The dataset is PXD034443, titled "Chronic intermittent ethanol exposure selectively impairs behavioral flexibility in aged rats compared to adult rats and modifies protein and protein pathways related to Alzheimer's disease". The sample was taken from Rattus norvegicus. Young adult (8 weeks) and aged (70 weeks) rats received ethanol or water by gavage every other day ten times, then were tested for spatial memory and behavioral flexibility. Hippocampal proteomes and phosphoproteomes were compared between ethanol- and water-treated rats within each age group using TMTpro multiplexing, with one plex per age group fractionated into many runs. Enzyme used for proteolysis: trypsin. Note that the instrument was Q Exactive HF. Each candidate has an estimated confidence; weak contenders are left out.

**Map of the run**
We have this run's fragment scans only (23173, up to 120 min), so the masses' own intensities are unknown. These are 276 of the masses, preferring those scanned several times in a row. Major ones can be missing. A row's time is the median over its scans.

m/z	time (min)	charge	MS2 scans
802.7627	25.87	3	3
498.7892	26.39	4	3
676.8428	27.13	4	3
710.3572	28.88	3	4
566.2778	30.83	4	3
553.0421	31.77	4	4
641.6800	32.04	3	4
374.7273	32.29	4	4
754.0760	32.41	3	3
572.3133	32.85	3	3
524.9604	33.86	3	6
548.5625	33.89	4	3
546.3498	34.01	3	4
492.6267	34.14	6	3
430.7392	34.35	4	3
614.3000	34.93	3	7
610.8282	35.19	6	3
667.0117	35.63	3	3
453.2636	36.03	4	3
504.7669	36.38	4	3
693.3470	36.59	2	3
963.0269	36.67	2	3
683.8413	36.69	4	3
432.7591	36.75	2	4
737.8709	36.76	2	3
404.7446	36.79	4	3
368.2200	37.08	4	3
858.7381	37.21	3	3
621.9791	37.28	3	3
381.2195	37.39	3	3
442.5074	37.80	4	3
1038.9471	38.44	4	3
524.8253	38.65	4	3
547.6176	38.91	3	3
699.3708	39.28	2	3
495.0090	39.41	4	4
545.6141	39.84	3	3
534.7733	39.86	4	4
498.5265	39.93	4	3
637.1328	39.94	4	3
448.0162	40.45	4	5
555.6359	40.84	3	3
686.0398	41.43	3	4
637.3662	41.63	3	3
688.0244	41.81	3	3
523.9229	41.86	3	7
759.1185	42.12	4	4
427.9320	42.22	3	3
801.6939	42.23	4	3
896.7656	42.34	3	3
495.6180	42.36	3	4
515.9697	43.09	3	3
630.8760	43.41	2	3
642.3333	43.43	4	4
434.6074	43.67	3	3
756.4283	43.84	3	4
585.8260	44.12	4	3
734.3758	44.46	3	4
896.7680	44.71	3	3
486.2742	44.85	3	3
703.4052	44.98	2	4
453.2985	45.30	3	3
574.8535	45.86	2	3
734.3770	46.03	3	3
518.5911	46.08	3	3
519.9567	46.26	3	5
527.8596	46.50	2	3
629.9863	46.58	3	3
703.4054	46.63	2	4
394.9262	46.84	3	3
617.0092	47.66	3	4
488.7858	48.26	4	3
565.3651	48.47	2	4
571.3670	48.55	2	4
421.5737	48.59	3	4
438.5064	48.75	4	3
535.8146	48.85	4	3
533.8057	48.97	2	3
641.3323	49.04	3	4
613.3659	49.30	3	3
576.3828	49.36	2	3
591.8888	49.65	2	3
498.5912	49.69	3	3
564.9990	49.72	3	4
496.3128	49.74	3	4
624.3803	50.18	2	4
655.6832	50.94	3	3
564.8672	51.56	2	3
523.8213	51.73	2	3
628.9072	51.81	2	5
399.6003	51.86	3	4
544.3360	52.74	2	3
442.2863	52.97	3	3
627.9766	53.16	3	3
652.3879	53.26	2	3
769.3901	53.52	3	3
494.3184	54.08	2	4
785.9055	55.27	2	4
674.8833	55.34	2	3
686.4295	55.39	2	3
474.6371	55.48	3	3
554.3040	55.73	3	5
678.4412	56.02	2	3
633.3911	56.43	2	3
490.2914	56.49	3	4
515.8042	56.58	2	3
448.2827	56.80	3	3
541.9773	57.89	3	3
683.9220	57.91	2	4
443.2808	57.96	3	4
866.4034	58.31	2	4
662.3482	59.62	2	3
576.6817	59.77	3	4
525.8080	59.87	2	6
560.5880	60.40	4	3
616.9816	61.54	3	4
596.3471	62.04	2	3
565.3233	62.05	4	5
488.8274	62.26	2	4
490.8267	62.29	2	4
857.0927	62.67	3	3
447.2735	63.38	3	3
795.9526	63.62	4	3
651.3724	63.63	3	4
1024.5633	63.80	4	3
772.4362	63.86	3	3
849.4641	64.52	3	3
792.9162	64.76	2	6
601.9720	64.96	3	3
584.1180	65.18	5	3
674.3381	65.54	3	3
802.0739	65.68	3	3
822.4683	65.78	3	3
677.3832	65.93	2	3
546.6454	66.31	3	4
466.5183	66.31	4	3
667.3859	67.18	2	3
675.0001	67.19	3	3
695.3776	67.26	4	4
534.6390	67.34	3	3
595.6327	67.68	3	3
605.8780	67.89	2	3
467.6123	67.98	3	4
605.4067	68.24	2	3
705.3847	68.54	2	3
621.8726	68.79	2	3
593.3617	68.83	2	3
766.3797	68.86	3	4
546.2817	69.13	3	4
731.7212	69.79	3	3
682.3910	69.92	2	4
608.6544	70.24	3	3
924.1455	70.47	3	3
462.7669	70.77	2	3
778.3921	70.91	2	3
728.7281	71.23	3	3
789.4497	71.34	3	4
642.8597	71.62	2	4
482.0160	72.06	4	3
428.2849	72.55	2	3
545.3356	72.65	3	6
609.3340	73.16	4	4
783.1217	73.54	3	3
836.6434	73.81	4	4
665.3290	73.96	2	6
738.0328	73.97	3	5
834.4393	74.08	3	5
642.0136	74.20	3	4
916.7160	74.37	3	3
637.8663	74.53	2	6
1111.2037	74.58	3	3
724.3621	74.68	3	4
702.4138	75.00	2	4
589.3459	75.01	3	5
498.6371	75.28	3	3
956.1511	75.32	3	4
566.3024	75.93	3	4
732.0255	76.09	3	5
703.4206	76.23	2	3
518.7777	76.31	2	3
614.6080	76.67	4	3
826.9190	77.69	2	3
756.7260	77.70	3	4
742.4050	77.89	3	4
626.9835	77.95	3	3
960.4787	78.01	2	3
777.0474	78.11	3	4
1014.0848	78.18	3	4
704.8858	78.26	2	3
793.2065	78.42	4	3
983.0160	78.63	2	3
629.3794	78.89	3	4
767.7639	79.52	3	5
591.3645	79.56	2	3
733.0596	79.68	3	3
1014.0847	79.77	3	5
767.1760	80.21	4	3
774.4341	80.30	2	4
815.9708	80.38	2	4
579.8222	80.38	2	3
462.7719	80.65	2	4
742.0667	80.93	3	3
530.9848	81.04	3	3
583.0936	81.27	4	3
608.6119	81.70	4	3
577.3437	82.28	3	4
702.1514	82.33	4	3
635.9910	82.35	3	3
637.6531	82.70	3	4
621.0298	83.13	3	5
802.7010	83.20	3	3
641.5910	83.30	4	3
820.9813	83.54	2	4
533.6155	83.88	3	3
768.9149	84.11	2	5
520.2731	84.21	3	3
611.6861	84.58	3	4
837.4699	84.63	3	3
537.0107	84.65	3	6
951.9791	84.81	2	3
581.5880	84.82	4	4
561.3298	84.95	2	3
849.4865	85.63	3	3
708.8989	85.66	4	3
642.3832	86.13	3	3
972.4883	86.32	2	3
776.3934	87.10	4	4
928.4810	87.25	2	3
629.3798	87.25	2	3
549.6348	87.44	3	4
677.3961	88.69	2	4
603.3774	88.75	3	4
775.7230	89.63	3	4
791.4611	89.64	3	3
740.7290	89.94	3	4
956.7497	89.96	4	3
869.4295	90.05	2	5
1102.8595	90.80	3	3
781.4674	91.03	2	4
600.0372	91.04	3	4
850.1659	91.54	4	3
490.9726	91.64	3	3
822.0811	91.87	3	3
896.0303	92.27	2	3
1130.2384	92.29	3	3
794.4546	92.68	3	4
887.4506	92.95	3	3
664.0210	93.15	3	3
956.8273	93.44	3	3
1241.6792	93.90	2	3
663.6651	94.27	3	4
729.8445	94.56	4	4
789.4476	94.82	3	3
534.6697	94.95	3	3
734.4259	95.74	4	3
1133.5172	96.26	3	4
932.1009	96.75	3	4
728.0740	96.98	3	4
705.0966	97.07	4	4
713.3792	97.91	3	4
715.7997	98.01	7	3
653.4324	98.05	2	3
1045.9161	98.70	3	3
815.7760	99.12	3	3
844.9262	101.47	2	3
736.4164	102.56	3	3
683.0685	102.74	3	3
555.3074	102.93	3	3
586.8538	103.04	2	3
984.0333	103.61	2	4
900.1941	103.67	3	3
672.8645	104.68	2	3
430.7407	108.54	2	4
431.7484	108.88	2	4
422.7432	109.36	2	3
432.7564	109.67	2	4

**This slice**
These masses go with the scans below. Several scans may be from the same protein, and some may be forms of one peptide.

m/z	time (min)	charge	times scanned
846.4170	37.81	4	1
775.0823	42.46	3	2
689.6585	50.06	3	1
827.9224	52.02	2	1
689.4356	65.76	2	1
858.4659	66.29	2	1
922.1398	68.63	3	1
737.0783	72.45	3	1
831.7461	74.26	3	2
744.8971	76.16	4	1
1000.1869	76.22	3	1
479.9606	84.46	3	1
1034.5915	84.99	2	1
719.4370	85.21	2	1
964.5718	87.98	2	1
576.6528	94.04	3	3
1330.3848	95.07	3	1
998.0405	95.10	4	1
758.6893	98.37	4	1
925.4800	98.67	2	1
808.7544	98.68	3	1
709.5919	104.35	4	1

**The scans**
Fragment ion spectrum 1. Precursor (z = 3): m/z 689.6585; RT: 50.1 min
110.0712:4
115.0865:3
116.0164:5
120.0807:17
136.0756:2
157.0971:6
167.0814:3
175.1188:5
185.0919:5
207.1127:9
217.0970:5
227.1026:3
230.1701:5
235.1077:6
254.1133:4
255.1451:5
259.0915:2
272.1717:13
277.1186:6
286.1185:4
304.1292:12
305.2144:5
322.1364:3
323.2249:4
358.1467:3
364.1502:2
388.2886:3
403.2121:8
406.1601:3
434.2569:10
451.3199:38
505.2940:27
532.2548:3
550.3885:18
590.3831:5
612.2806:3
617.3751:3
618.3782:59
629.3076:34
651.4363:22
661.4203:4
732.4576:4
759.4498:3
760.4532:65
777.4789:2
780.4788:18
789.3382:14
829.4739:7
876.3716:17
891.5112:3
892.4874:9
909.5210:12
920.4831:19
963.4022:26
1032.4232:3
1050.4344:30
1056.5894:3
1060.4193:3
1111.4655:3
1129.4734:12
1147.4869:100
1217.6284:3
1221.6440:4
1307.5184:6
Ranked matches:
1. (+304.21)-EALAAC(+57.02)PSSSC(+57.02)PEMPR 0.99
Source protein: GH3 domain containing (Ghdc, D3ZX06)
Identified fragments: [(157.0971, "PS-CO internal"), (167.0814, "PS-H2O internal"), (175.1188, "y1+"), (185.0919, "PS internal"), (227.1026, "PE internal"), (255.1451, "y2-NH3+"), (272.1717, "y2+"), (305.2144, "cleaved tag"), (403.2121, "y3+"), (434.2569, "b1+"), (505.2940, "b2+"), (532.2548, "y4+"), (590.3831, "a3+"), (612.2806, "y5-NH3+"), (618.3782, "b3+"), (629.3076, "y5+"), (732.4576, "a5+"), (760.4532, "b5+"), (789.3382, "y6+"), (876.3716, "y7+"), (892.4874, "a6+"), (920.4831, "b6+"), (963.4022, "y8+"), (1032.4232, "y9-H2O+"), (1050.4344, "y9+"), (1129.4734, "y10-H2O+"), (1147.4869, "y10+"), (1307.5184, "y11+")]

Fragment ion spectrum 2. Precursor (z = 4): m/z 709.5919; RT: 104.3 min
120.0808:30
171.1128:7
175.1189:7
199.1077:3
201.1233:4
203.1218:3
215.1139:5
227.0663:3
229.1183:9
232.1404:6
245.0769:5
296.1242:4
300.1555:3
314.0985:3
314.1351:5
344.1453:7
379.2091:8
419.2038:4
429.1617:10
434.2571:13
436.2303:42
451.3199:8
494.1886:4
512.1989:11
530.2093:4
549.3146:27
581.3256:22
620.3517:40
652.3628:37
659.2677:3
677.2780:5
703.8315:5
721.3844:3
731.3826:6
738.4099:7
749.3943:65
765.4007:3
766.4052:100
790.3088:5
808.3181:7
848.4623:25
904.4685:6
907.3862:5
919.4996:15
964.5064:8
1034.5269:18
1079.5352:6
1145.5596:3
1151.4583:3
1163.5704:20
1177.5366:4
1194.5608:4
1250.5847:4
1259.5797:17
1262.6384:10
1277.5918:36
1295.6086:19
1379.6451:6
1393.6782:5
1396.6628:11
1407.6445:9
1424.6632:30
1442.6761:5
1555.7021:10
Ranked matches:
1. (+304.21)-EFANPTDDTFMVEDAVEAIGFGR 0.99
Source protein: Synaptic vesicle 2-related protein (Svop, Q9Z2I7)
Identified fragments: [(120.0808, "immonium F"), (171.1128, "AV internal"), (175.1189, "y1+"), (199.1077, "PT internal"), (201.1233, "VE-CO internal"), (215.1139, "y2-NH3+"), (227.0663, "ED-H2O internal"), (229.1183, "VE internal"), (232.1404, "y2+"), (245.0769, "ED internal"), (296.1242, "PTD-H2O internal"), (300.1555, "AVE internal"), (314.1351, "PTD internal"), (344.1453, "VED internal"), (379.2091, "y3+"), (419.2038, "y4-NH3+"), (429.1617, "PTDD internal"), (434.2571, "b1+"), (436.2303, "y4+"), (530.2093, "PTDDT internal"), (549.3146, "y5+"), (581.3256, "b2+"), (620.3517, "y6+"), (652.3628, "b3+"), (677.2780, "PTDDTF internal"), (731.3826, "y7-H2O+"), (738.4099, "a4+"), (749.3943, "y7+"), (766.4052, "b4+"), (848.4623, "y8+"), (919.4996, "y9+"), (964.5064, "b6+"), (1034.5269, "y10+"), (1079.5352, "b7+"), (1145.5596, "y11-H2O+"), (1163.5704, "y11+"), (1177.5366, "b8-NH3+"), (1194.5608, "b8+"), (1262.6384, "y12+"), (1277.5918, "b9-H2O+"), (1295.6086, "b9+"), (1393.6782, "y13+"), (1424.6632, "b10-H2O+"), (1442.6761, "b10+"), (1555.7021, "b11-H2O+")]

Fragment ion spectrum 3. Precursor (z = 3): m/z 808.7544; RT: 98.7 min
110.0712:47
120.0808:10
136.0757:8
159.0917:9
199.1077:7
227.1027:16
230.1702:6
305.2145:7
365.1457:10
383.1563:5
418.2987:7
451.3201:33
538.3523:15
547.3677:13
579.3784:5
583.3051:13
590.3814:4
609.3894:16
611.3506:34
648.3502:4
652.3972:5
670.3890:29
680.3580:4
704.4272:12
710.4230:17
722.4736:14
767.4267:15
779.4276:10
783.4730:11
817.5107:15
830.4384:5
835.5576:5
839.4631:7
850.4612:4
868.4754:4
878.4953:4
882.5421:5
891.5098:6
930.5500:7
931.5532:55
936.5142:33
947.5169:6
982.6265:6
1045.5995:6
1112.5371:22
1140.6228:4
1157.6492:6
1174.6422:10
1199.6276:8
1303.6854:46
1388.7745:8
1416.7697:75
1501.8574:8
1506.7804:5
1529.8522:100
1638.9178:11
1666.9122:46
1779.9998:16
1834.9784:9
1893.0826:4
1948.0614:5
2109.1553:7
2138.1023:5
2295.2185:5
Ranked matches:
1. (+304.21)-ISFDTEDLSDDVIPLADVR 0.90
Source protein: Low-density lipoprotein receptor-related protein 4 (Lrp4, Q9QYP1)
Identified fragments: [(120.0808, "immonium F"), (305.2145, "cleaved tag"), (418.2987, "b1+"), (648.3502, "y12-NH3++"), (652.3972, "b3+"), (670.3890, "y6+"), (767.4267, "b4+"), (783.4730, "y7+"), (850.4612, "b5-H2O+"), (868.4754, "b5+"), (882.5421, "y8+"), (1112.5371, "b7+"), (1199.6276, "y11+")]
Apparently also in the isolation window: (+304.21)-TLANLNPESSLFIIASK(+304.21) [z=3] - y1+ 451.3201, y2+ 538.3523, b3+ 590.3814, y3+ 609.3894, b4+ 704.4272, y4+ 722.4736, b5+ 817.5107, y5+ 835.5576, b6+ 931.5532, y6+ 982.6265, b8+ 1157.6492

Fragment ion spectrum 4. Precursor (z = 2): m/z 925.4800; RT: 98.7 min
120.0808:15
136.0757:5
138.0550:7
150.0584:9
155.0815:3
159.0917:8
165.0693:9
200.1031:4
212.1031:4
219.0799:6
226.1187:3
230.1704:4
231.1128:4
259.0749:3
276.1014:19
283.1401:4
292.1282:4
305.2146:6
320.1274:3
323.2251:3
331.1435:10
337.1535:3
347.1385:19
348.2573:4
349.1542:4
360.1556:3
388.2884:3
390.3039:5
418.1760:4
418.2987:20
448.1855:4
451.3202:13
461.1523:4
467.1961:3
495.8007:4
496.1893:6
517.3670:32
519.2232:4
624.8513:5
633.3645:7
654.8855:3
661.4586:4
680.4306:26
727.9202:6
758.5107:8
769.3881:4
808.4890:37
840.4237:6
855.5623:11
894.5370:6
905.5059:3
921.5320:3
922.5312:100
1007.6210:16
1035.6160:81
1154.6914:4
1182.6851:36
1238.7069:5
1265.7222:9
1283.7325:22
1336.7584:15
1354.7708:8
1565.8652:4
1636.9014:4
Ranked matches:
1. (+304.21)-LVYQNIFTAM(+15.99)QAM 0.99
Source protein: Guanine nucleotide-binding protein G(q) subunit alpha (Gnaq, P82471)
Identified fragments: [(120.0808, "immonium F"), (136.0757, "immonium Y"), (150.0584, "y1+"), (200.1031, "QA internal"), (219.0799, "AM(+15.99) internal"), (276.1014, "M(+15.99)Q internal"), (292.1282, "YQ internal"), (305.2146, "cleaved tag"), (320.1274, "TAM(+15.99) internal"), (331.1435, "y3-H2O+"), (347.1385, "AM(+15.99)Q internal"), (349.1542, "y3+"), (390.3039, "a1+"), (418.1760, "AM(+15.99)QA internal"), (418.2987, "b1+"), (448.1855, "TAM(+15.99)Q internal"), (467.1961, "FTAM(+15.99) internal"), (496.1893, "y4+"), (517.3670, "b2+"), (680.4306, "b3+"), (808.4890, "b4+"), (894.5370, "a5+"), (905.5059, "b5-NH3+"), (922.5312, "b5+"), (1007.6210, "a6+"), (1035.6160, "b6+"), (1154.6914, "a7+"), (1182.6851, "b7+"), (1265.7222, "b8-H2O+"), (1283.7325, "b8+"), (1336.7584, "b9-H2O+"), (1354.7708, "b9+"), (1565.8652, "b11-CH4SO+"), (1636.9014, "b12-CH4SO+")]

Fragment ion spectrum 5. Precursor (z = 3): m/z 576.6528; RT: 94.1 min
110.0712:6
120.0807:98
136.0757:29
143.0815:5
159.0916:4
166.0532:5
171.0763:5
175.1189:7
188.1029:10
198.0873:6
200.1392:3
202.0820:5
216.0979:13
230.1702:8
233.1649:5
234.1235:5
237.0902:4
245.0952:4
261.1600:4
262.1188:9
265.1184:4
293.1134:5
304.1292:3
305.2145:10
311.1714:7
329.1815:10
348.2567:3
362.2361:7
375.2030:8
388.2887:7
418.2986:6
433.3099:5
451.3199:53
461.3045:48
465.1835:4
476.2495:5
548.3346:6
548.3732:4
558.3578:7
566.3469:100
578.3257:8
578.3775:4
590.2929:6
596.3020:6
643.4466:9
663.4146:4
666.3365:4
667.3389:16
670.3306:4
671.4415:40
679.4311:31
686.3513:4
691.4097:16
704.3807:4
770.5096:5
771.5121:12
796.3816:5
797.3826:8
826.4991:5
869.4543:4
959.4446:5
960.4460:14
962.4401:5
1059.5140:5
Ranked matches:
1. (+304.21)-GVPLVYEAFSWR 0.99
Source protein: Phosphoenolpyruvate carboxykinase [GTP], mitochondrial (Pck2, F1LQJ7)
Identified fragments: [(120.0807, "immonium F"), (136.0757, "immonium Y"), (159.0916, "immonium W"), (175.1189, "y1+"), (305.2145, "cleaved tag"), (362.2361, "b1+"), (433.3099, "a2+"), (461.3045, "b2+"), (558.3578, "b3+"), (643.4466, "a4+"), (666.3365, "y5+"), (671.4415, "b4+"), (770.5096, "b5+")]

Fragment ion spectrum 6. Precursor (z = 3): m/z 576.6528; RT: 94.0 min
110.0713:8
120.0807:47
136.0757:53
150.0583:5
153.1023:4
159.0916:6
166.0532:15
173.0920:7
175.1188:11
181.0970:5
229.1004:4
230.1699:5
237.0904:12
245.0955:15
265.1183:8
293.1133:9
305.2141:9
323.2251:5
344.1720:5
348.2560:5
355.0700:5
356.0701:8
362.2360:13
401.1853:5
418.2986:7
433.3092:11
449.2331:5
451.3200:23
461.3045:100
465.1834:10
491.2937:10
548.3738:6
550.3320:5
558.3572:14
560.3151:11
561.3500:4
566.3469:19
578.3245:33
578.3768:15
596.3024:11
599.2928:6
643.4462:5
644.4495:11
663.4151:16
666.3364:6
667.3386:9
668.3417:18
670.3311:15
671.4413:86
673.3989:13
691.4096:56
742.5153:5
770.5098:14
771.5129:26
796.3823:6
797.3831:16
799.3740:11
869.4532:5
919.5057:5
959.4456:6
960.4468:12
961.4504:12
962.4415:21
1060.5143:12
Same precursor as scan 5 and at about the same time. The peaks in common include that scan's b1+, b2+, b3+, b4+, b5+, y1+ and y5+.
Ranked matches:
1. (+304.21)-GVPLVYEAFSWR 0.99
Source protein: Phosphoenolpyruvate carboxykinase [GTP], mitochondrial (Pck2, F1LQJ7)
Identified fragments: [(120.0807, "immonium F"), (136.0757, "immonium Y"), (159.0916, "immonium W"), (175.1188, "y1+"), (305.2141, "cleaved tag"), (344.1720, "y2-NH3+"), (362.2360, "b1+"), (433.3092, "a2+"), (461.3045, "b2+"), (558.3572, "b3+"), (643.4462, "a4+"), (666.3364, "y5+"), (671.4413, "b4+"), (742.5153, "a5+"), (770.5098, "b5+")]

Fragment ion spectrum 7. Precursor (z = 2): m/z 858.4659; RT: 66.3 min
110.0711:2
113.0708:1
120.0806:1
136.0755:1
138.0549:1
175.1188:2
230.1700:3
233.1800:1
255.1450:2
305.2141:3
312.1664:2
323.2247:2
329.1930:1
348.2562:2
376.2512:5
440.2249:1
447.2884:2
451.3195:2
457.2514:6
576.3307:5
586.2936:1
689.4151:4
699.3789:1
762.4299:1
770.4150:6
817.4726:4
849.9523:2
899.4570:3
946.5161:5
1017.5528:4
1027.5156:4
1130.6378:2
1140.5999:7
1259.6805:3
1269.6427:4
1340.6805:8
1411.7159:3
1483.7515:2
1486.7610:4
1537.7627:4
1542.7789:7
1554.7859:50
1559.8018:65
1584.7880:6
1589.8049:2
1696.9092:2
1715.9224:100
Ranked matches:
1. (+304.21)-AAELQEALEQGPR 0.99
Source protein: GH3 domain containing (Ghdc, D3ZX06)
Identified fragments: [(175.1188, "y1+"), (255.1450, "y2-NH3+"), (305.2141, "cleaved tag"), (312.1664, "y3-NH3+"), (329.1930, "y3+"), (348.2562, "a1+"), (376.2512, "b1+"), (440.2249, "y4-NH3+"), (447.2884, "b2+"), (457.2514, "y4+"), (576.3307, "b3+"), (586.2936, "y5+"), (689.4151, "b4+"), (699.3789, "y6+"), (770.4150, "y7+"), (817.4726, "b5+"), (849.9523, "parent-NH3++"), (899.4570, "y8+"), (946.5161, "b6+"), (1017.5528, "b7+"), (1027.5156, "y9+"), (1130.6378, "b8+"), (1140.5999, "y10+"), (1259.6805, "b9+"), (1269.6427, "y11+"), (1340.6805, "y12+"), (1715.9224, "parent+")]

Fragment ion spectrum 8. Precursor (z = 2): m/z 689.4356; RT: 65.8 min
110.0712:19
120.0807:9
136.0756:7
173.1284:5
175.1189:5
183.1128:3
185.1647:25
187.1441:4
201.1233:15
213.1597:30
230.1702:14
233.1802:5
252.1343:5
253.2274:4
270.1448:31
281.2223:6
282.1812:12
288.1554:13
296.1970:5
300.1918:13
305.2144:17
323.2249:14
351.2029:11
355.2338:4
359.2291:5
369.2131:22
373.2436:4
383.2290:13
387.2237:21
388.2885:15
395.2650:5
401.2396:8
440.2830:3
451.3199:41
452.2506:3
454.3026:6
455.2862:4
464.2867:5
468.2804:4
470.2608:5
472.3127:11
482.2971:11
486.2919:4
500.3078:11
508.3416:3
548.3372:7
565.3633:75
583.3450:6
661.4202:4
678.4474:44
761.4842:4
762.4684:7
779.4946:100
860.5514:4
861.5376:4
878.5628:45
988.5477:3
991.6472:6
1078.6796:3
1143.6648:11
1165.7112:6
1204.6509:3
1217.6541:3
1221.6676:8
Ranked matches:
1. VLSSLVTLNK(+304.21) 0.99
Source protein: Rho guanine nucleotide exchange factor 7 (Arhgef7, A0A8I6AP31)
Identified fragments: [(173.1284, "LS-CO internal"), (183.1128, "LS-H2O internal"), (185.1647, "a2+"), (201.1233, "LS internal"), (213.1597, "b2+"), (270.1448, "LSS-H2O internal"), (282.1812, "b3-H2O+"), (288.1554, "LSS internal"), (300.1918, "b3+"), (305.2144, "cleaved tag"), (359.2291, "a4+"), (369.2131, "b4-H2O+"), (387.2237, "b4+"), (401.2396, "LSSL internal"), (451.3199, "y1+"), (472.3127, "a5+"), (482.2971, "b5-H2O+"), (500.3078, "b5+"), (548.3372, "y2-NH3+"), (565.3633, "y2+"), (661.4202, "y3-NH3+"), (678.4474, "y3+"), (761.4842, "y4-H2O+"), (762.4684, "y4-NH3+"), (779.4946, "y4+"), (860.5514, "y5-H2O+"), (861.5376, "y5-NH3+"), (878.5628, "y5+"), (991.6472, "y6+"), (1078.6796, "y7+"), (1165.7112, "y8+")]

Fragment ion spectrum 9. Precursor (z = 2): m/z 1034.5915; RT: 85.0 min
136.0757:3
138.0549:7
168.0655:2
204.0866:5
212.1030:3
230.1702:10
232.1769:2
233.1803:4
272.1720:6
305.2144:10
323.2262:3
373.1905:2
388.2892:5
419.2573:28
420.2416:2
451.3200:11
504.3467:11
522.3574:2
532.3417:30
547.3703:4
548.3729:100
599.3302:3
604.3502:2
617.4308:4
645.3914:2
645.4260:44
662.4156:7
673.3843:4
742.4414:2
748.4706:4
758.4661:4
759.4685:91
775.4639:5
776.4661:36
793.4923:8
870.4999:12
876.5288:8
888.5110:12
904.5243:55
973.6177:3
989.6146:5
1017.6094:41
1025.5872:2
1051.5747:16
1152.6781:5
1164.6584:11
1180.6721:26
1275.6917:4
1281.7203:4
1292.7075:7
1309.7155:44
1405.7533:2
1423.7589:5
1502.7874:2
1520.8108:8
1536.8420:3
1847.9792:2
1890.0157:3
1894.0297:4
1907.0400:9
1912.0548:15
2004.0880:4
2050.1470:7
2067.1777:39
Ranked matches:
1. (+304.21)-NILMQLYEPNPK(+304.21) 0.99
Source protein: SPARC-like protein 1 (Sparcl1, P24054)
Identified fragments: [(136.0757, "immonium Y"), (212.1030, "PN internal"), (305.2144, "cleaved tag"), (373.1905, "LMQ internal"), (419.2573, "b1+"), (451.3200, "y1+"), (504.3467, "a2+"), (532.3417, "b2+"), (548.3729, "y2+"), (617.4308, "a3+"), (645.3914, "y3-NH3+"), (645.4260, "b3+"), (662.4156, "y3+"), (742.4414, "y4-NH3+"), (748.4706, "a4+"), (759.4685, "y4+"), (776.4661, "b4+"), (870.4999, "y5-H2O+"), (876.5288, "a5+"), (888.5110, "y5+"), (904.5243, "b5+"), (989.6146, "a6+"), (1017.6094, "b6+"), (1025.5872, "parent-H2O++"), (1051.5747, "y6+"), (1152.6781, "a7+"), (1164.6584, "y7+"), (1180.6721, "b7+"), (1275.6917, "y8-NH3+"), (1281.7203, "a8+"), (1292.7075, "y8+"), (1309.7155, "b8+"), (1405.7533, "y9-H2O+"), (1423.7589, "y9+"), (1502.7874, "b10-H2O+"), (1520.8108, "b10+"), (1536.8420, "y10+")]

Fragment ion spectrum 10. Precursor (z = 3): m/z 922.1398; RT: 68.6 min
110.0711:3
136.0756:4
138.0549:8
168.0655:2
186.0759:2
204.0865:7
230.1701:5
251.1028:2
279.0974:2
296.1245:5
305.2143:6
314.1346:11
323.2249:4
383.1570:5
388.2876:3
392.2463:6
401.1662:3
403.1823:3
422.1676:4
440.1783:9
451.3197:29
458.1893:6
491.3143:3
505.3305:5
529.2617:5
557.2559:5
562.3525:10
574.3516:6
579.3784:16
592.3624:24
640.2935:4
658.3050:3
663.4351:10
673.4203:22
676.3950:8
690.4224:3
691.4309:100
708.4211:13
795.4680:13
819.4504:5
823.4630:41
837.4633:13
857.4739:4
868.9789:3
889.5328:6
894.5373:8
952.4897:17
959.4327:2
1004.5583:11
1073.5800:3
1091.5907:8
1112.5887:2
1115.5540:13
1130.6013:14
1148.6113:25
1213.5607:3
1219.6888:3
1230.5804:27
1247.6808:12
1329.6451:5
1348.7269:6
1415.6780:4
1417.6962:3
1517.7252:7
Ranked matches:
1. (+304.21)-SLSVPTDSGVTSVDYDEEQK(+304.21) 0.99
Source protein: NHS-like 2 (Nhsl2, A0ABK0LAX7)
Identified fragments: [(136.0756, "immonium Y"), (251.1028, "DY-CO internal"), (279.0974, "DY internal"), (296.1245, "PTD-H2O internal"), (305.2143, "cleaved tag"), (314.1346, "PTD internal"), (392.2463, "b1+"), (401.1662, "PTDS internal"), (403.1823, "TSVD internal"), (451.3197, "y1+"), (458.1893, "PTDSG internal"), (505.3305, "b2+"), (557.2559, "PTDSGV internal"), (562.3525, "y2-NH3+"), (574.3516, "b3-H2O+"), (579.3784, "y2+"), (592.3624, "b3+"), (663.4351, "a4+"), (673.4203, "b4-H2O+"), (691.4309, "b4+"), (708.4211, "y3+"), (819.4504, "y4-H2O+"), (837.4633, "y4+"), (889.5328, "b6+"), (952.4897, "y5+"), (1004.5583, "b7+"), (1073.5800, "b8-H2O+"), (1091.5907, "b8+"), (1115.5540, "y6+"), (1130.6013, "b9-H2O+"), (1148.6113, "b9+"), (1213.5607, "y7-NH3+"), (1219.6888, "a10+"), (1230.5804, "y7+"), (1247.6808, "b10+"), (1329.6451, "y8+"), (1348.7269, "b11+"), (1517.7252, "y10+")]

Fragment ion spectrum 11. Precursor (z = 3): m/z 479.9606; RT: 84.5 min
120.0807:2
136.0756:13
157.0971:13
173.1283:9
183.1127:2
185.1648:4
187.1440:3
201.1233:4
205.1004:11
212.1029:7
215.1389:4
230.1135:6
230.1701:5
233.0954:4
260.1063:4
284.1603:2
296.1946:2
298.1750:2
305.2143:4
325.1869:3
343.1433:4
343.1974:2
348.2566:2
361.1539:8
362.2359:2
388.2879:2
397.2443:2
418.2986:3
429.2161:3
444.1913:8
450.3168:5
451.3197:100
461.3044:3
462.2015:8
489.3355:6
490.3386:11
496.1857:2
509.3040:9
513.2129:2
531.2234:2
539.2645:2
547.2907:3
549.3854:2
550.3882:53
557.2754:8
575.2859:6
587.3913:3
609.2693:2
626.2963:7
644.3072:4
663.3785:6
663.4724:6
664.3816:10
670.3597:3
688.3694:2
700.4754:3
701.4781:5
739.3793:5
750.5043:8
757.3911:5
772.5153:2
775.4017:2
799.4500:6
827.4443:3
Ranked matches:
1. TMQTLLSLVK(+304.21) 0.99
Source protein: Hypoxanthine-guanine phosphoribosyltransferase (Hprt1, P27605)
Identified fragments: [(173.1283, "LS-CO internal"), (183.1127, "LS-H2O internal"), (187.1440, "TL-CO internal"), (201.1233, "LS internal"), (205.1004, "a2+"), (212.1029, "QT-H2O internal"), (215.1389, "TL internal"), (230.1135, "QT internal"), (233.0954, "b2+"), (260.1063, "MQ internal"), (305.2143, "cleaved tag"), (325.1869, "QTL-H2O internal"), (343.1433, "b3-H2O+"), (343.1974, "QTL internal"), (361.1539, "b3+"), (444.1913, "b4-H2O+"), (451.3197, "y1+"), (462.2015, "b4+"), (547.2907, "a5+"), (550.3882, "y2+"), (557.2754, "b5-H2O+"), (575.2859, "b5+"), (663.4724, "y3+"), (670.3597, "b6-H2O+"), (688.3694, "b6+"), (750.5043, "y4+"), (757.3911, "b7-H2O+"), (775.4017, "b7+")]

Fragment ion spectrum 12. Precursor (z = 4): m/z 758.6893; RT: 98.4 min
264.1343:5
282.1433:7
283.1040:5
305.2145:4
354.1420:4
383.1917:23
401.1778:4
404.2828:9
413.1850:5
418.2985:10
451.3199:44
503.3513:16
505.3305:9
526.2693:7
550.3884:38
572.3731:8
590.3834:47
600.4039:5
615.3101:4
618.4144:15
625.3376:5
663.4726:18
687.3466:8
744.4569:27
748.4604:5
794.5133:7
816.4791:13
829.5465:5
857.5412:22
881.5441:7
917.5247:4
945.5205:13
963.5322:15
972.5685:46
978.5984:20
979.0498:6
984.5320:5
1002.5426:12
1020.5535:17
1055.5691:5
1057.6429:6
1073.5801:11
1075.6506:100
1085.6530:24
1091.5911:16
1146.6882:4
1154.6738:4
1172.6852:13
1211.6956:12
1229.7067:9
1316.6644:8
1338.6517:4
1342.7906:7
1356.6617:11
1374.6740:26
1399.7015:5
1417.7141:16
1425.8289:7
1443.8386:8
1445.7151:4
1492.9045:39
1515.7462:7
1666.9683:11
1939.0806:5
Ranked matches:
1. (+304.21)-VVSPGIDLSGLTLQSNAPPSMLVK(+304.21) 0.99
Source protein: Mothers against decapentaplegic homolog 4 (Smad4, O70437)
Identified fragments: [(264.1343, "PPS-H2O internal"), (282.1433, "PPS internal"), (305.2145, "cleaved tag"), (383.1917, "PGID internal"), (401.1778, "QSNA internal"), (404.2828, "b1+"), (413.1850, "PPSM internal"), (451.3199, "y1+"), (503.3513, "b2+"), (526.2693, "PPSML internal"), (550.3884, "y2+"), (572.3731, "b3-H2O+"), (590.3834, "b3+"), (625.3376, "PPSMLV internal"), (663.4726, "y3+"), (744.4569, "b5+"), (794.5133, "y4+"), (829.5465, "a6+"), (857.5412, "b6+"), (881.5441, "y5+"), (972.5685, "b7+"), (978.5984, "y6+"), (1057.6429, "y7-H2O+"), (1075.6506, "y7+"), (1085.6530, "b8+"), (1146.6882, "y8+"), (1154.6738, "b9-H2O+"), (1172.6852, "b9+"), (1211.6956, "b10-H2O+"), (1229.7067, "b10+"), (1342.7906, "b11+"), (1425.8289, "b12-H2O+"), (1443.8386, "b12+"), (1666.9683, "b14-H2O+"), (1939.0806, "b17-H2O+")]

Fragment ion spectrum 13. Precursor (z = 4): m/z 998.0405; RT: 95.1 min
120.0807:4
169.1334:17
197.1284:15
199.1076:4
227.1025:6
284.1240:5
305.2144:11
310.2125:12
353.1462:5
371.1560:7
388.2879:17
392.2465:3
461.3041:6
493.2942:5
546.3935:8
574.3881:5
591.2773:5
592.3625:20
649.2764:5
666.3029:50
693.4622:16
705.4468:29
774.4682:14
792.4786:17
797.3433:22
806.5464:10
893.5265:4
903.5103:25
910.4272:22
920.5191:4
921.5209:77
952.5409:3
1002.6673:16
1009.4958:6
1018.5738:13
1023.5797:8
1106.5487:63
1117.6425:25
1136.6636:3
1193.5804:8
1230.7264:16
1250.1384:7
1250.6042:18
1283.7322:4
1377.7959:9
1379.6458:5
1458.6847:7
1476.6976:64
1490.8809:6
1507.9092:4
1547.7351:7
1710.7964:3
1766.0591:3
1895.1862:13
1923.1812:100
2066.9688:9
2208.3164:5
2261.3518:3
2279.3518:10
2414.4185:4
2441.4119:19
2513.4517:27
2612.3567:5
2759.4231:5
Ranked matches:
1. (+304.21)-STVLSEPVLFLK(+304.21)PSTAYAPEGSPVLMPAYC(+57.02)R 0.99
Source protein: Oxaloacetate tautomerase FAHD1, mitochondrial (Fahd1, Q6AYQ8)
Identified fragments: [(120.0807, "immonium F"), (169.1334, "PV-CO internal"), (197.1284, "PV internal"), (199.1076, "EP-CO internal"), (227.1025, "EP internal"), (284.1240, "PEG internal"), (305.2144, "cleaved tag"), (310.2125, "PVL internal"), (371.1560, "PEGS internal"), (392.2465, "b1+"), (493.2942, "b2+"), (546.3935, "LK(+304.21) internal"), (591.2773, "PSTAYA internal"), (592.3625, "b3+"), (649.2764, "y5-NH3+"), (666.3029, "y5+"), (693.4622, "FLK(+304.21) internal"), (705.4468, "b4+"), (774.4682, "b5-H2O+"), (792.4786, "b5+"), (797.3433, "y6+"), (806.5464, "LFLK(+304.21) internal"), (893.5265, "a6+"), (903.5103, "b6-H2O+"), (910.4272, "y7+"), (921.5209, "b6+"), (1002.6673, "PVLFLK(+304.21) internal"), (1009.4958, "y8+"), (1018.5738, "b7+"), (1106.5487, "y9+"), (1117.6425, "b8+"), (1193.5804, "y10+"), (1230.7264, "b9+"), (1250.1384, "y20++"), (1250.6042, "y11+"), (1377.7959, "b10+"), (1379.6458, "y12+"), (1458.6847, "y13-H2O+"), (1476.6976, "y13+"), (1490.8809, "b11+"), (1547.7351, "y14+"), (1710.7964, "y15+"), (1895.1862, "a12+"), (1923.1812, "b12+"), (2066.9688, "y19+"), (2208.3164, "b15+"), (2261.3518, "b16-H2O+"), (2279.3518, "b16+"), (2513.4517, "b18+"), (2612.3567, "y21+"), (2759.4231, "y22+")]

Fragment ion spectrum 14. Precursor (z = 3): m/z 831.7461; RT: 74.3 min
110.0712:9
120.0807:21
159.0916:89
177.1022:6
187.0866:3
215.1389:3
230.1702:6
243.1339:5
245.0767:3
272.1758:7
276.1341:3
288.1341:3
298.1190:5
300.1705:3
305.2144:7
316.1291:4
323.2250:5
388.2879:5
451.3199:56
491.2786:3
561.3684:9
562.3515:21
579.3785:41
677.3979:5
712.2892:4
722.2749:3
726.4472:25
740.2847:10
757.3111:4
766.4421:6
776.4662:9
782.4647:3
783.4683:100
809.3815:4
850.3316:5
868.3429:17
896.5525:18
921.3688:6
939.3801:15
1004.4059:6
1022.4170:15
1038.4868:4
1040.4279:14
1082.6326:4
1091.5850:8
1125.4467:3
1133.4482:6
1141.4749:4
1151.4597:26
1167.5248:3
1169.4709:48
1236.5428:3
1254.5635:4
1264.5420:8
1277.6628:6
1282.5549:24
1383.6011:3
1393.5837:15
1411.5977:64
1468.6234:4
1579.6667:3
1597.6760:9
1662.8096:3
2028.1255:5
Ranked matches:
1. EDESAAHQATEIEWLGFQK(+304.21) 0.99
Source protein: Ermin (Ermn, Q5RJL0)
Identified fragments: [(110.0712, "immonium H"), (120.0807, "immonium F"), (159.0916, "immonium W"), (215.1389, "EI-CO internal"), (243.1339, "EI internal"), (245.0767, "b2+"), (272.1758, "WL-CO internal"), (276.1341, "FQ internal"), (288.1341, "EW-CO internal"), (298.1190, "EW-H2O internal"), (300.1705, "WL internal"), (305.2144, "cleaved tag"), (316.1291, "EW internal"), (451.3199, "y1+"), (561.3684, "y2-H2O+"), (562.3515, "y2-NH3+"), (579.3785, "y2+"), (712.2892, "a7+"), (722.2749, "b7-H2O+"), (726.4472, "y3+"), (740.2847, "b7+"), (766.4421, "y4-NH3+"), (783.4683, "y4+"), (850.3316, "b8-H2O+"), (868.3429, "b8+"), (896.5525, "y5+"), (921.3688, "b9-H2O+"), (939.3801, "b9+"), (1022.4170, "b10-H2O+"), (1040.4279, "b10+"), (1082.6326, "y6+"), (1141.4749, "a11+"), (1151.4597, "b11-H2O+"), (1169.4709, "b11+"), (1254.5635, "a12+"), (1264.5420, "b12-H2O+"), (1282.5549, "b12+"), (1383.6011, "a13+"), (1393.5837, "b13-H2O+"), (1411.5977, "b13+"), (1579.6667, "b14-H2O+"), (1597.6760, "b14+")]

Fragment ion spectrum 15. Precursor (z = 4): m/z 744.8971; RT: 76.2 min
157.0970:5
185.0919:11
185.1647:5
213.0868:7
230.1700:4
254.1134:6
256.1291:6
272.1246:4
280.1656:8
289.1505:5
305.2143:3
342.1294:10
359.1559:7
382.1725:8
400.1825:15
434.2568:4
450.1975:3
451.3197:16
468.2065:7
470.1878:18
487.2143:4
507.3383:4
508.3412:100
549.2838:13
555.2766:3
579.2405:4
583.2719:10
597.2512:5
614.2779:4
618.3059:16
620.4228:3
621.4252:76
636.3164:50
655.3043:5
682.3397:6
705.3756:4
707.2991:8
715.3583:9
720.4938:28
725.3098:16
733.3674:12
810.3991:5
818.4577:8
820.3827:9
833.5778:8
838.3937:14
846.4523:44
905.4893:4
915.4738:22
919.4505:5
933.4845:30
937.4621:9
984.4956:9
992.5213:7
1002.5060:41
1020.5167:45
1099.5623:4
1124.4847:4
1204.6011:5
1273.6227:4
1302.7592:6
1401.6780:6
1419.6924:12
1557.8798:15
Ranked matches:
1. (+304.21)-EDSPLSSPSSQPGTPDEQLVLGK(+304.21) 0.99
Source protein: Ermin (Ermn, Q5RJL0)
Identified fragments: [(157.0970, "SP-CO internal"), (185.0919, "SP internal"), (213.0868, "PD internal"), (254.1134, "SSP-H2O internal"), (256.1291, "PGT internal"), (272.1246, "SSP internal"), (305.2143, "cleaved tag"), (342.1294, "PDE internal"), (359.1559, "SSPS internal"), (400.1825, "PSSQ internal"), (434.2568, "b1+"), (451.3197, "y1+"), (468.2065, "PGTPD internal"), (470.1878, "PDEQ internal"), (508.3412, "y2+"), (549.2838, "b2+"), (583.2719, "PDEQL internal"), (597.2512, "PGTPDE internal"), (618.3059, "b3-H2O+"), (621.4252, "y3+"), (636.3164, "b3+"), (682.3397, "PDEQLV internal"), (705.3756, "a4+"), (715.3583, "b4-H2O+"), (720.4938, "y4+"), (733.3674, "b4+"), (818.4577, "a5+"), (833.5778, "y5+"), (846.4523, "b5+"), (905.4893, "a6+"), (915.4738, "b6-H2O+"), (933.4845, "b6+"), (992.5213, "a7+"), (1002.5060, "b7-H2O+"), (1020.5167, "b7+"), (1099.5623, "b8-H2O+"), (1204.6011, "b9+"), (1273.6227, "b10-H2O+"), (1302.7592, "y9+"), (1401.6780, "b11-H2O+"), (1419.6924, "b11+"), (1557.8798, "y12+")]

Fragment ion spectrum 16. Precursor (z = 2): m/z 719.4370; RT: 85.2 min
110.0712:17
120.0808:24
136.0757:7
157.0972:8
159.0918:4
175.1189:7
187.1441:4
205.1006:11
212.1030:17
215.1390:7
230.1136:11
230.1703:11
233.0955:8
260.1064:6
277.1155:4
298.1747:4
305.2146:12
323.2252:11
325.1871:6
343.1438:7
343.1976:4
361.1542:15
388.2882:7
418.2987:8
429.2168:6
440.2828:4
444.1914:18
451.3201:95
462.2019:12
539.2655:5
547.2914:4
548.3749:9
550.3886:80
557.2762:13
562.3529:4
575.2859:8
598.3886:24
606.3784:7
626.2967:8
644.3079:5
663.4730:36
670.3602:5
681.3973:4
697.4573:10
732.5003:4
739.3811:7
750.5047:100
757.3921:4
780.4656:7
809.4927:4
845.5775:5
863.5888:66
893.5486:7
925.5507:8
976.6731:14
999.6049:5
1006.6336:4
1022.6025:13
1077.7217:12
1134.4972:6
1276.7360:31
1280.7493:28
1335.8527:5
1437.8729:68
Same neutral mass as scan 11, in a different charge state. Recurring here: scan 11's b2+, b3+, b4+, b5+, y1+, y2+, y3+ and y4+.
Ranked matches:
1. TMQTLLSLVK(+304.21) 0.99
Source protein: Hypoxanthine-guanine phosphoribosyltransferase (Hprt1, P27605)
Identified fragments: [(187.1441, "TL-CO internal"), (205.1006, "a2+"), (212.1030, "QT-H2O internal"), (215.1390, "TL internal"), (230.1136, "QT internal"), (233.0955, "b2+"), (260.1064, "MQ internal"), (305.2146, "cleaved tag"), (325.1871, "QTL-H2O internal"), (343.1438, "b3-H2O+"), (343.1976, "QTL internal"), (361.1542, "b3+"), (444.1914, "b4-H2O+"), (451.3201, "y1+"), (462.2019, "b4+"), (547.2914, "a5+"), (550.3886, "y2+"), (557.2762, "b5-H2O+"), (575.2859, "b5+"), (663.4730, "y3+"), (670.3602, "b6-H2O+"), (732.5003, "y4-H2O+"), (750.5047, "y4+"), (757.3921, "b7-H2O+"), (845.5775, "y5-H2O+"), (863.5888, "y5+"), (976.6731, "y6+"), (1077.7217, "y7+"), (1437.8729, "parent+")]

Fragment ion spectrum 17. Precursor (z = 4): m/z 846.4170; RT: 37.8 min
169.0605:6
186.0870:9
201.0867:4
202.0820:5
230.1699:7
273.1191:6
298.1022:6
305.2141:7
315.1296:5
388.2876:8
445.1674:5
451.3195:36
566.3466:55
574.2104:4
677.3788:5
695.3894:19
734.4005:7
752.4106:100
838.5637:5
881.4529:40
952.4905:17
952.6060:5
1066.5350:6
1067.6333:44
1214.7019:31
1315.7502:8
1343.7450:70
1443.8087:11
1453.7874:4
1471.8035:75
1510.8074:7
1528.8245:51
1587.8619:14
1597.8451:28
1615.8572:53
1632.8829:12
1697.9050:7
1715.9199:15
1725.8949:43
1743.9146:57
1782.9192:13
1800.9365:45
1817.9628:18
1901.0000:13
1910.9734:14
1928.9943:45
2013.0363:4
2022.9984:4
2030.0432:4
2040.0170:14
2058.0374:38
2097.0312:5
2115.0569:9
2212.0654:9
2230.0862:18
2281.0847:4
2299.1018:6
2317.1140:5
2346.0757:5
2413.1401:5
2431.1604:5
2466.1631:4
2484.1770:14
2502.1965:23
Ranked matches:
1. (+304.21)-TK(+304.21)NDFEQGSQGQEGDSNAEGEDK(+304.21) 0.99
Source protein: SPARC-like protein 1 (Sparcl1, P24054)
Identified fragments: [(186.0870, "QG internal"), (201.0867, "AE internal"), (202.0820, "SN internal"), (273.1191, "QGS internal"), (305.2141, "cleaved tag"), (315.1296, "EQG internal"), (451.3195, "y1+"), (566.3466, "y2+"), (677.3788, "y3-H2O+"), (695.3894, "y3+"), (734.4005, "y4-H2O+"), (752.4106, "y4+"), (838.5637, "b2+"), (881.4529, "y5+"), (952.4905, "y6+"), (952.6060, "b3+"), (1066.5350, "y7+"), (1067.6333, "b4+"), (1214.7019, "b5+"), (1315.7502, "a6+"), (1343.7450, "b6+"), (1443.8087, "a7+"), (1453.7874, "b7-H2O+"), (1471.8035, "b7+"), (1510.8074, "b8-H2O+"), (1528.8245, "b8+"), (1587.8619, "a9+"), (1597.8451, "b9-H2O+"), (1615.8572, "b9+"), (1715.9199, "a10+"), (1725.8949, "b10-H2O+"), (1743.9146, "b10+"), (1782.9192, "b11-H2O+"), (1800.9365, "b11+"), (1901.0000, "a12+"), (1910.9734, "b12-H2O+"), (1928.9943, "b12+"), (2030.0432, "a13+"), (2040.0170, "b13-H2O+"), (2058.0374, "b13+"), (2097.0312, "b14-H2O+"), (2115.0569, "b14+"), (2212.0654, "b15-H2O+"), (2230.0862, "b15+"), (2299.1018, "b16-H2O+"), (2317.1140, "b16+"), (2413.1401, "b17-H2O+"), (2431.1604, "b17+"), (2484.1770, "b18-H2O+"), (2502.1965, "b18+")]

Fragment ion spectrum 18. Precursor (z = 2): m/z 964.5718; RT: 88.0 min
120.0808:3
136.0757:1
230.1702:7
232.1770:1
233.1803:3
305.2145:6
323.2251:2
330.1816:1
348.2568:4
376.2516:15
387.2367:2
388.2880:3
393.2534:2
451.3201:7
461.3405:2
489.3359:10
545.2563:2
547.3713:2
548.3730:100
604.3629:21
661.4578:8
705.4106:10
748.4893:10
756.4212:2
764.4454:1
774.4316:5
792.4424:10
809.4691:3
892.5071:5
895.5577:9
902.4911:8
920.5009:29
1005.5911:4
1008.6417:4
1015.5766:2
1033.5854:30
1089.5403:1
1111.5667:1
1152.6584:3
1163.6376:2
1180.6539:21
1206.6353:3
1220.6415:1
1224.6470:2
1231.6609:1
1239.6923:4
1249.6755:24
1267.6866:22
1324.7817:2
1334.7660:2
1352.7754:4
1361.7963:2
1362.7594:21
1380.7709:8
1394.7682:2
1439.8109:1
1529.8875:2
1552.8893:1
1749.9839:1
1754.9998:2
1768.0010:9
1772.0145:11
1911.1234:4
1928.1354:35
Ranked matches:
1. (+304.21)-AIDTSQLFSIPK(+304.21) 0.99
Source protein: Phosphoenolpyruvate carboxykinase [GTP], mitochondrial (Pck2, F1LQJ7)
Identified fragments: [(120.0808, "immonium F"), (305.2145, "cleaved tag"), (348.2568, "a1+"), (376.2516, "b1+"), (451.3201, "y1+"), (461.3405, "a2+"), (489.3359, "b2+"), (548.3730, "y2+"), (604.3629, "b3+"), (661.4578, "y3+"), (705.4106, "b4+"), (748.4893, "y4+"), (764.4454, "a5+"), (774.4316, "b5-H2O+"), (792.4424, "b5+"), (892.5071, "a6+"), (895.5577, "y5+"), (902.4911, "b6-H2O+"), (920.5009, "b6+"), (1005.5911, "a7+"), (1008.6417, "y6+"), (1015.5766, "b7-H2O+"), (1033.5854, "b7+"), (1152.6584, "a8+"), (1163.6376, "b8-NH3+"), (1180.6539, "b8+"), (1239.6923, "a9+"), (1249.6755, "b9-H2O+"), (1267.6866, "b9+"), (1324.7817, "y9+"), (1352.7754, "a10+"), (1362.7594, "b10-H2O+"), (1380.7709, "b10+"), (1439.8109, "y10+"), (1552.8893, "y11+"), (1928.1354, "parent+")]

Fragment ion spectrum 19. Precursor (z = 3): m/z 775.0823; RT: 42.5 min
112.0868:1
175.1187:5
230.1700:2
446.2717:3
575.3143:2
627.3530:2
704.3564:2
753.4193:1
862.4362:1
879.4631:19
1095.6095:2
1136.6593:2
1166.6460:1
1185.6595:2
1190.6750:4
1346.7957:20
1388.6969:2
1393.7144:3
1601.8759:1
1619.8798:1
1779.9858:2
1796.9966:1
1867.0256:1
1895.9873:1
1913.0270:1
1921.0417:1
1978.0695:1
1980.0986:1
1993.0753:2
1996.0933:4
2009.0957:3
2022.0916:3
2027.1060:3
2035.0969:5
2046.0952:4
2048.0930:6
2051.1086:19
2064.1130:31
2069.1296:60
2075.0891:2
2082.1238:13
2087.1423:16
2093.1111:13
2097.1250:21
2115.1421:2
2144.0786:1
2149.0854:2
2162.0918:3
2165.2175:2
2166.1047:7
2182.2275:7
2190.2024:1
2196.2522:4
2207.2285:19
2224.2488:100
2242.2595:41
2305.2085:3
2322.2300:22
Ranked matches:
1. (+304.21)-YREGS(+79.97)PLK(+304.21)EESLAR 0.90
Source protein: Ermin (Ermn, Q5RJL0)
Identified fragments: [(112.0868, "immonium R-NH3"), (175.1187, "y1+"), (446.2717, "y4+"), (575.3143, "y5+"), (704.3564, "y6+"), (753.4193, "b3+"), (879.4631, "b5-H3PO4+"), (1136.6593, "y7+"), (1346.7957, "y9+"), (1601.8759, "b8-H2O+"), (1619.8798, "b8+"), (1779.9858, "b10-H3PO4+"), (1867.0256, "b11-H3PO4+"), (1980.0986, "b12-H3PO4+")]

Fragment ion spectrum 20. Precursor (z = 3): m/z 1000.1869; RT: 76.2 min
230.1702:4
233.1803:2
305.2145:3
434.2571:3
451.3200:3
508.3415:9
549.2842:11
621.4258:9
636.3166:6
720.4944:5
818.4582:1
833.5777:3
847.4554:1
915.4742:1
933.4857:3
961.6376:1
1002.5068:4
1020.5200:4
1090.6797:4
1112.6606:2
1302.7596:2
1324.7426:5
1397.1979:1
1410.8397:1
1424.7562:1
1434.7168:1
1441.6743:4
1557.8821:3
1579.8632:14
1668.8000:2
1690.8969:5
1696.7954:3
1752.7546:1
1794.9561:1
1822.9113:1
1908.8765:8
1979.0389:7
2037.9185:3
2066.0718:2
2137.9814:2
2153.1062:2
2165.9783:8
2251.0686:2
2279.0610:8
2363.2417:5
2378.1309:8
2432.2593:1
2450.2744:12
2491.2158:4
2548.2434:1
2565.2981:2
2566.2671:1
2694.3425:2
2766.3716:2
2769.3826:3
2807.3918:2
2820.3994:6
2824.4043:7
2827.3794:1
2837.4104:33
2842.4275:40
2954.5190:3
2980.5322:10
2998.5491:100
Ranked matches: no confident match

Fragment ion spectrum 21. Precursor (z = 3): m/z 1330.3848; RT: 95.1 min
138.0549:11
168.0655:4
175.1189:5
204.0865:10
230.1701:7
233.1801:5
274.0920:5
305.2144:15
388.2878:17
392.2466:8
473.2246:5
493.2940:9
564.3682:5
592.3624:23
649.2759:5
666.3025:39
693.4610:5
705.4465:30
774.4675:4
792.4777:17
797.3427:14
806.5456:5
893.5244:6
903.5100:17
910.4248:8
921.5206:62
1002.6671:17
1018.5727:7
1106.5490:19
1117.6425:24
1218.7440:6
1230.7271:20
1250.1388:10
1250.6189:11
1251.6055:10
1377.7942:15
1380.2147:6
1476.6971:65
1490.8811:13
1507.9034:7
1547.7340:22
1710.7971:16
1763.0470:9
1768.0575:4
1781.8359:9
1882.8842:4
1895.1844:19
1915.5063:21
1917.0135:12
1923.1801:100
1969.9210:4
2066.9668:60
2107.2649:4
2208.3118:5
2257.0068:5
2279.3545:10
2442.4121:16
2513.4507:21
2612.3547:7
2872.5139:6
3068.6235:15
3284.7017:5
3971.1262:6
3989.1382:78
Same neutral mass as scan 13, in a different charge state and at about the same time. Recurring here: that scan's y7+, y9+, y13+, y14+, y15+, y19+, y20++ and y21+.
Ranked matches:
1. (+304.21)-STVLSEPVLFLK(+304.21)PSTAYAPEGSPVLMPAYC(+57.02)R 0.99
Source protein: Oxaloacetate tautomerase FAHD1, mitochondrial (Fahd1, Q6AYQ8)
Identified fragments: [(175.1189, "y1+"), (305.2144, "cleaved tag"), (392.2466, "b1+"), (493.2940, "b2+"), (564.3682, "a3+"), (592.3624, "b3+"), (649.2759, "y5-NH3+"), (666.3025, "y5+"), (693.4610, "FLK(+304.21) internal"), (705.4465, "b4+"), (774.4675, "b5-H2O+"), (792.4777, "b5+"), (797.3427, "y6+"), (806.5456, "LFLK(+304.21) internal"), (893.5244, "a6+"), (903.5100, "b6-H2O+"), (910.4248, "y7+"), (921.5206, "b6+"), (1002.6671, "PVLFLK(+304.21) internal"), (1018.5727, "b7+"), (1106.5490, "y9+"), (1117.6425, "b8+"), (1230.7271, "b9+"), (1250.1388, "y20++"), (1377.7942, "b10+"), (1380.2147, "y22++"), (1476.6971, "y13+"), (1490.8811, "b11+"), (1547.7340, "y14+"), (1710.7971, "y15+"), (1781.8359, "y16+"), (1882.8842, "y17+"), (1895.1844, "a12+"), (1923.1801, "b12+"), (1969.9210, "y18+"), (2066.9668, "y19+"), (2107.2649, "b14+"), (2208.3118, "b15+"), (2279.3545, "b16+"), (2442.4121, "b17+"), (2513.4507, "b18+"), (2612.3547, "y21+"), (2872.5139, "y23+"), (3068.6235, "y25+"), (3284.7017, "y27+"), (3989.1382, "parent+")]

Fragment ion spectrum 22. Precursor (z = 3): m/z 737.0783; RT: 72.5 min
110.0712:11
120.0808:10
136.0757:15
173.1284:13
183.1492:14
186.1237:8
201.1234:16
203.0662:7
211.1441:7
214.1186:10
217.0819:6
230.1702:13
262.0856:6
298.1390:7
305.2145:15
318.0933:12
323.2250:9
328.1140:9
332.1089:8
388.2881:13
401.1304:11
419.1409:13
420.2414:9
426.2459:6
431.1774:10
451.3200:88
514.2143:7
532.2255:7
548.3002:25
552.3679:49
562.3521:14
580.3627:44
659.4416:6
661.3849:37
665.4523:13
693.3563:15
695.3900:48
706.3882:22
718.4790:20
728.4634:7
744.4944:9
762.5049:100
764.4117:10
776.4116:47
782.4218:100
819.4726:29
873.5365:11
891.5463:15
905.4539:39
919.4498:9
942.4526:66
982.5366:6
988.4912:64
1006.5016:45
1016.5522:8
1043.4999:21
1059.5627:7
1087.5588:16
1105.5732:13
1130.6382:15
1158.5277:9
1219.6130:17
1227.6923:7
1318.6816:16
Ranked matches:
1. (+304.21)-DQLDETVNVEPLTK(+304.21) 0.99
Source protein: Dynactin subunit 1 (Dctn1, P28023)
Identified fragments: [(173.1284, "TV-CO internal"), (183.1492, "PL-CO internal"), (186.1237, "VN-CO internal"), (201.1234, "TV internal"), (211.1441, "PL internal"), (214.1186, "VN internal"), (305.2145, "cleaved tag"), (420.2414, "b1+"), (451.3200, "y1+"), (548.3002, "b2+"), (552.3679, "y2+"), (661.3849, "b3+"), (665.4523, "y3+"), (744.4944, "y4-H2O+"), (762.5049, "y4+"), (776.4116, "b4+"), (873.5365, "y5-H2O+"), (891.5463, "y5+"), (905.4539, "b5+"), (988.4912, "b6-H2O+"), (1006.5016, "b6+"), (1087.5588, "b7-H2O+"), (1105.5732, "b7+"), (1219.6130, "b8+"), (1318.6816, "b9+")]

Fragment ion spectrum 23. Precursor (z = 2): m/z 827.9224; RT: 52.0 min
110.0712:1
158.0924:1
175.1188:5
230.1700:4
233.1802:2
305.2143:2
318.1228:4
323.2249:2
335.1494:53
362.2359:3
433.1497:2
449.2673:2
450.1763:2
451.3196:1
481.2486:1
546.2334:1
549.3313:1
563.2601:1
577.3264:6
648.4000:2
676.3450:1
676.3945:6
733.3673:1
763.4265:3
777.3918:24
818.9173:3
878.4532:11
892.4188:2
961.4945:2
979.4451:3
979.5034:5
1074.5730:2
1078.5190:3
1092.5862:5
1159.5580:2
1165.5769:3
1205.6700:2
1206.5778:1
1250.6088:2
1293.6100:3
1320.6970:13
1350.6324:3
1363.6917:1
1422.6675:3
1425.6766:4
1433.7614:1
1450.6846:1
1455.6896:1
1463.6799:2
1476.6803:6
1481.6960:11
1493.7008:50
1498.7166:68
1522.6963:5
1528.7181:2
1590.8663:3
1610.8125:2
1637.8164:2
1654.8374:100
Ranked matches:
1. (+304.21)-GSQVSDTLLDC(+57.02)R 0.99
Source protein: Dynactin subunit 1 (Dctn1, P28023)
Identified fragments: [(158.0924, "y1-NH3+"), (175.1188, "y1+"), (305.2143, "cleaved tag"), (318.1228, "y2-NH3+"), (335.1494, "y2+"), (362.2359, "b1+"), (433.1497, "y3-NH3+"), (449.2673, "b2+"), (450.1763, "y3+"), (546.2334, "y4-NH3+"), (549.3313, "a3+"), (563.2601, "y4+"), (577.3264, "b3+"), (648.4000, "a4+"), (676.3450, "y5+"), (676.3945, "b4+"), (763.4265, "b5+"), (777.3918, "y6+"), (818.9173, "parent-H2O++"), (878.4532, "b6+"), (892.4188, "y7+"), (961.4945, "b7-H2O+"), (979.4451, "y8+"), (979.5034, "b7+"), (1074.5730, "b8-H2O+"), (1078.5190, "y9+"), (1092.5862, "b8+"), (1205.6700, "b9+"), (1206.5778, "y10+"), (1293.6100, "y11+"), (1320.6970, "b10+"), (1654.8374, "parent+")]

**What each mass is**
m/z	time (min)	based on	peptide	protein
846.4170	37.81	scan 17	(+304.21)-TK(+304.21)NDFEQGSQGQEGDSNAEGEDK(+304.21)	Sparcl1
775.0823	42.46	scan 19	(+304.21)-YREGS(+79.97)PLK(+304.21)EESLAR	Ermn
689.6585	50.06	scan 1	(+304.21)-EALAAC(+57.02)PSSSC(+57.02)PEMPR	Ghdc
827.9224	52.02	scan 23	(+304.21)-GSQVSDTLLDC(+57.02)R	Dctn1
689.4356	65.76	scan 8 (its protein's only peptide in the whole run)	VLSSLVTLNK(+304.21)	Arhgef7 (rests on one peptide)
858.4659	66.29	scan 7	(+304.21)-AAELQEALEQGPR	Ghdc
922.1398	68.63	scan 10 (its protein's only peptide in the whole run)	(+304.21)-SLSVPTDSGVTSVDYDEEQK(+304.21)	Nhsl2 (rests on one peptide)
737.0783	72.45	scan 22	(+304.21)-DQLDETVNVEPLTK(+304.21)	Dctn1
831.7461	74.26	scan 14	EDESAAHQATEIEWLGFQK(+304.21)	Ermn
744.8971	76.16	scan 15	(+304.21)-EDSPLSSPSSQPGTPDEQLVLGK(+304.21)	Ermn
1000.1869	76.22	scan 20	no label	-
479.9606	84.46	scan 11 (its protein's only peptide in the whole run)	TMQTLLSLVK(+304.21)	Hprt1 (rests on one peptide)
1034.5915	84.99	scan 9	(+304.21)-NILMQLYEPNPK(+304.21)	Sparcl1
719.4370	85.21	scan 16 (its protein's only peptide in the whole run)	TMQTLLSLVK(+304.21)	Hprt1 (rests on one peptide)
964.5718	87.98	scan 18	(+304.21)-AIDTSQLFSIPK(+304.21)	Pck2
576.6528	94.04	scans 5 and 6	(+304.21)-GVPLVYEAFSWR	Pck2
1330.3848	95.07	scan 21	(+304.21)-STVLSEPVLFLK(+304.21)PSTAYAPEGSPVLMPAYC(+57.02)R	Fahd1
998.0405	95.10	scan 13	(+304.21)-STVLSEPVLFLK(+304.21)PSTAYAPEGSPVLMPAYC(+57.02)R	Fahd1
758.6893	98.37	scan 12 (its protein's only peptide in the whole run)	(+304.21)-VVSPGIDLSGLTLQSNAPPSMLVK(+304.21)	Smad4 (rests on one peptide)
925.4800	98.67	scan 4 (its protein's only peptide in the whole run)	(+304.21)-LVYQNIFTAM(+15.99)QAM	Gnaq (rests on one peptide)
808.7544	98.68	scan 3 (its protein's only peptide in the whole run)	(+304.21)-ISFDTEDLSDDVIPLADVR	Lrp4 (rests on one peptide)
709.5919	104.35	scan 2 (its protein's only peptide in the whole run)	(+304.21)-EFANPTDDTFMVEDAVEAIGFGR	Svop (rests on one peptide)

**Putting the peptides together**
- Scans 1 and 7: 2 peptides of GH3 domain containing (Ghdc, D3ZX06). These scans cover residues 235-247 and 495-510 of its 527 residues.
- Scans 5, 6 and 18: 2 peptides of Phosphoenolpyruvate carboxykinase [GTP], mitochondrial (Pck2, F1LQJ7). These scans cover residues 485-496 and 616-627 of its 667 residues.
- Scans 9 and 17: 2 peptides of SPARC-like protein 1 (Sparcl1, P24054). These scans cover residues 244-266 and 503-514 of its 634 residues.
- Scans 14, 15 and 19: 3 peptides of Ermin (Ermn, Q5RJL0). These scans cover residues 142-160 and 208-244 of its 282 residues.
- Scans 22 and 23: 2 peptides of Dynactin subunit 1 (Dctn1, P28023). These scans cover residues 708-721 and 819-830 of its 1280 residues.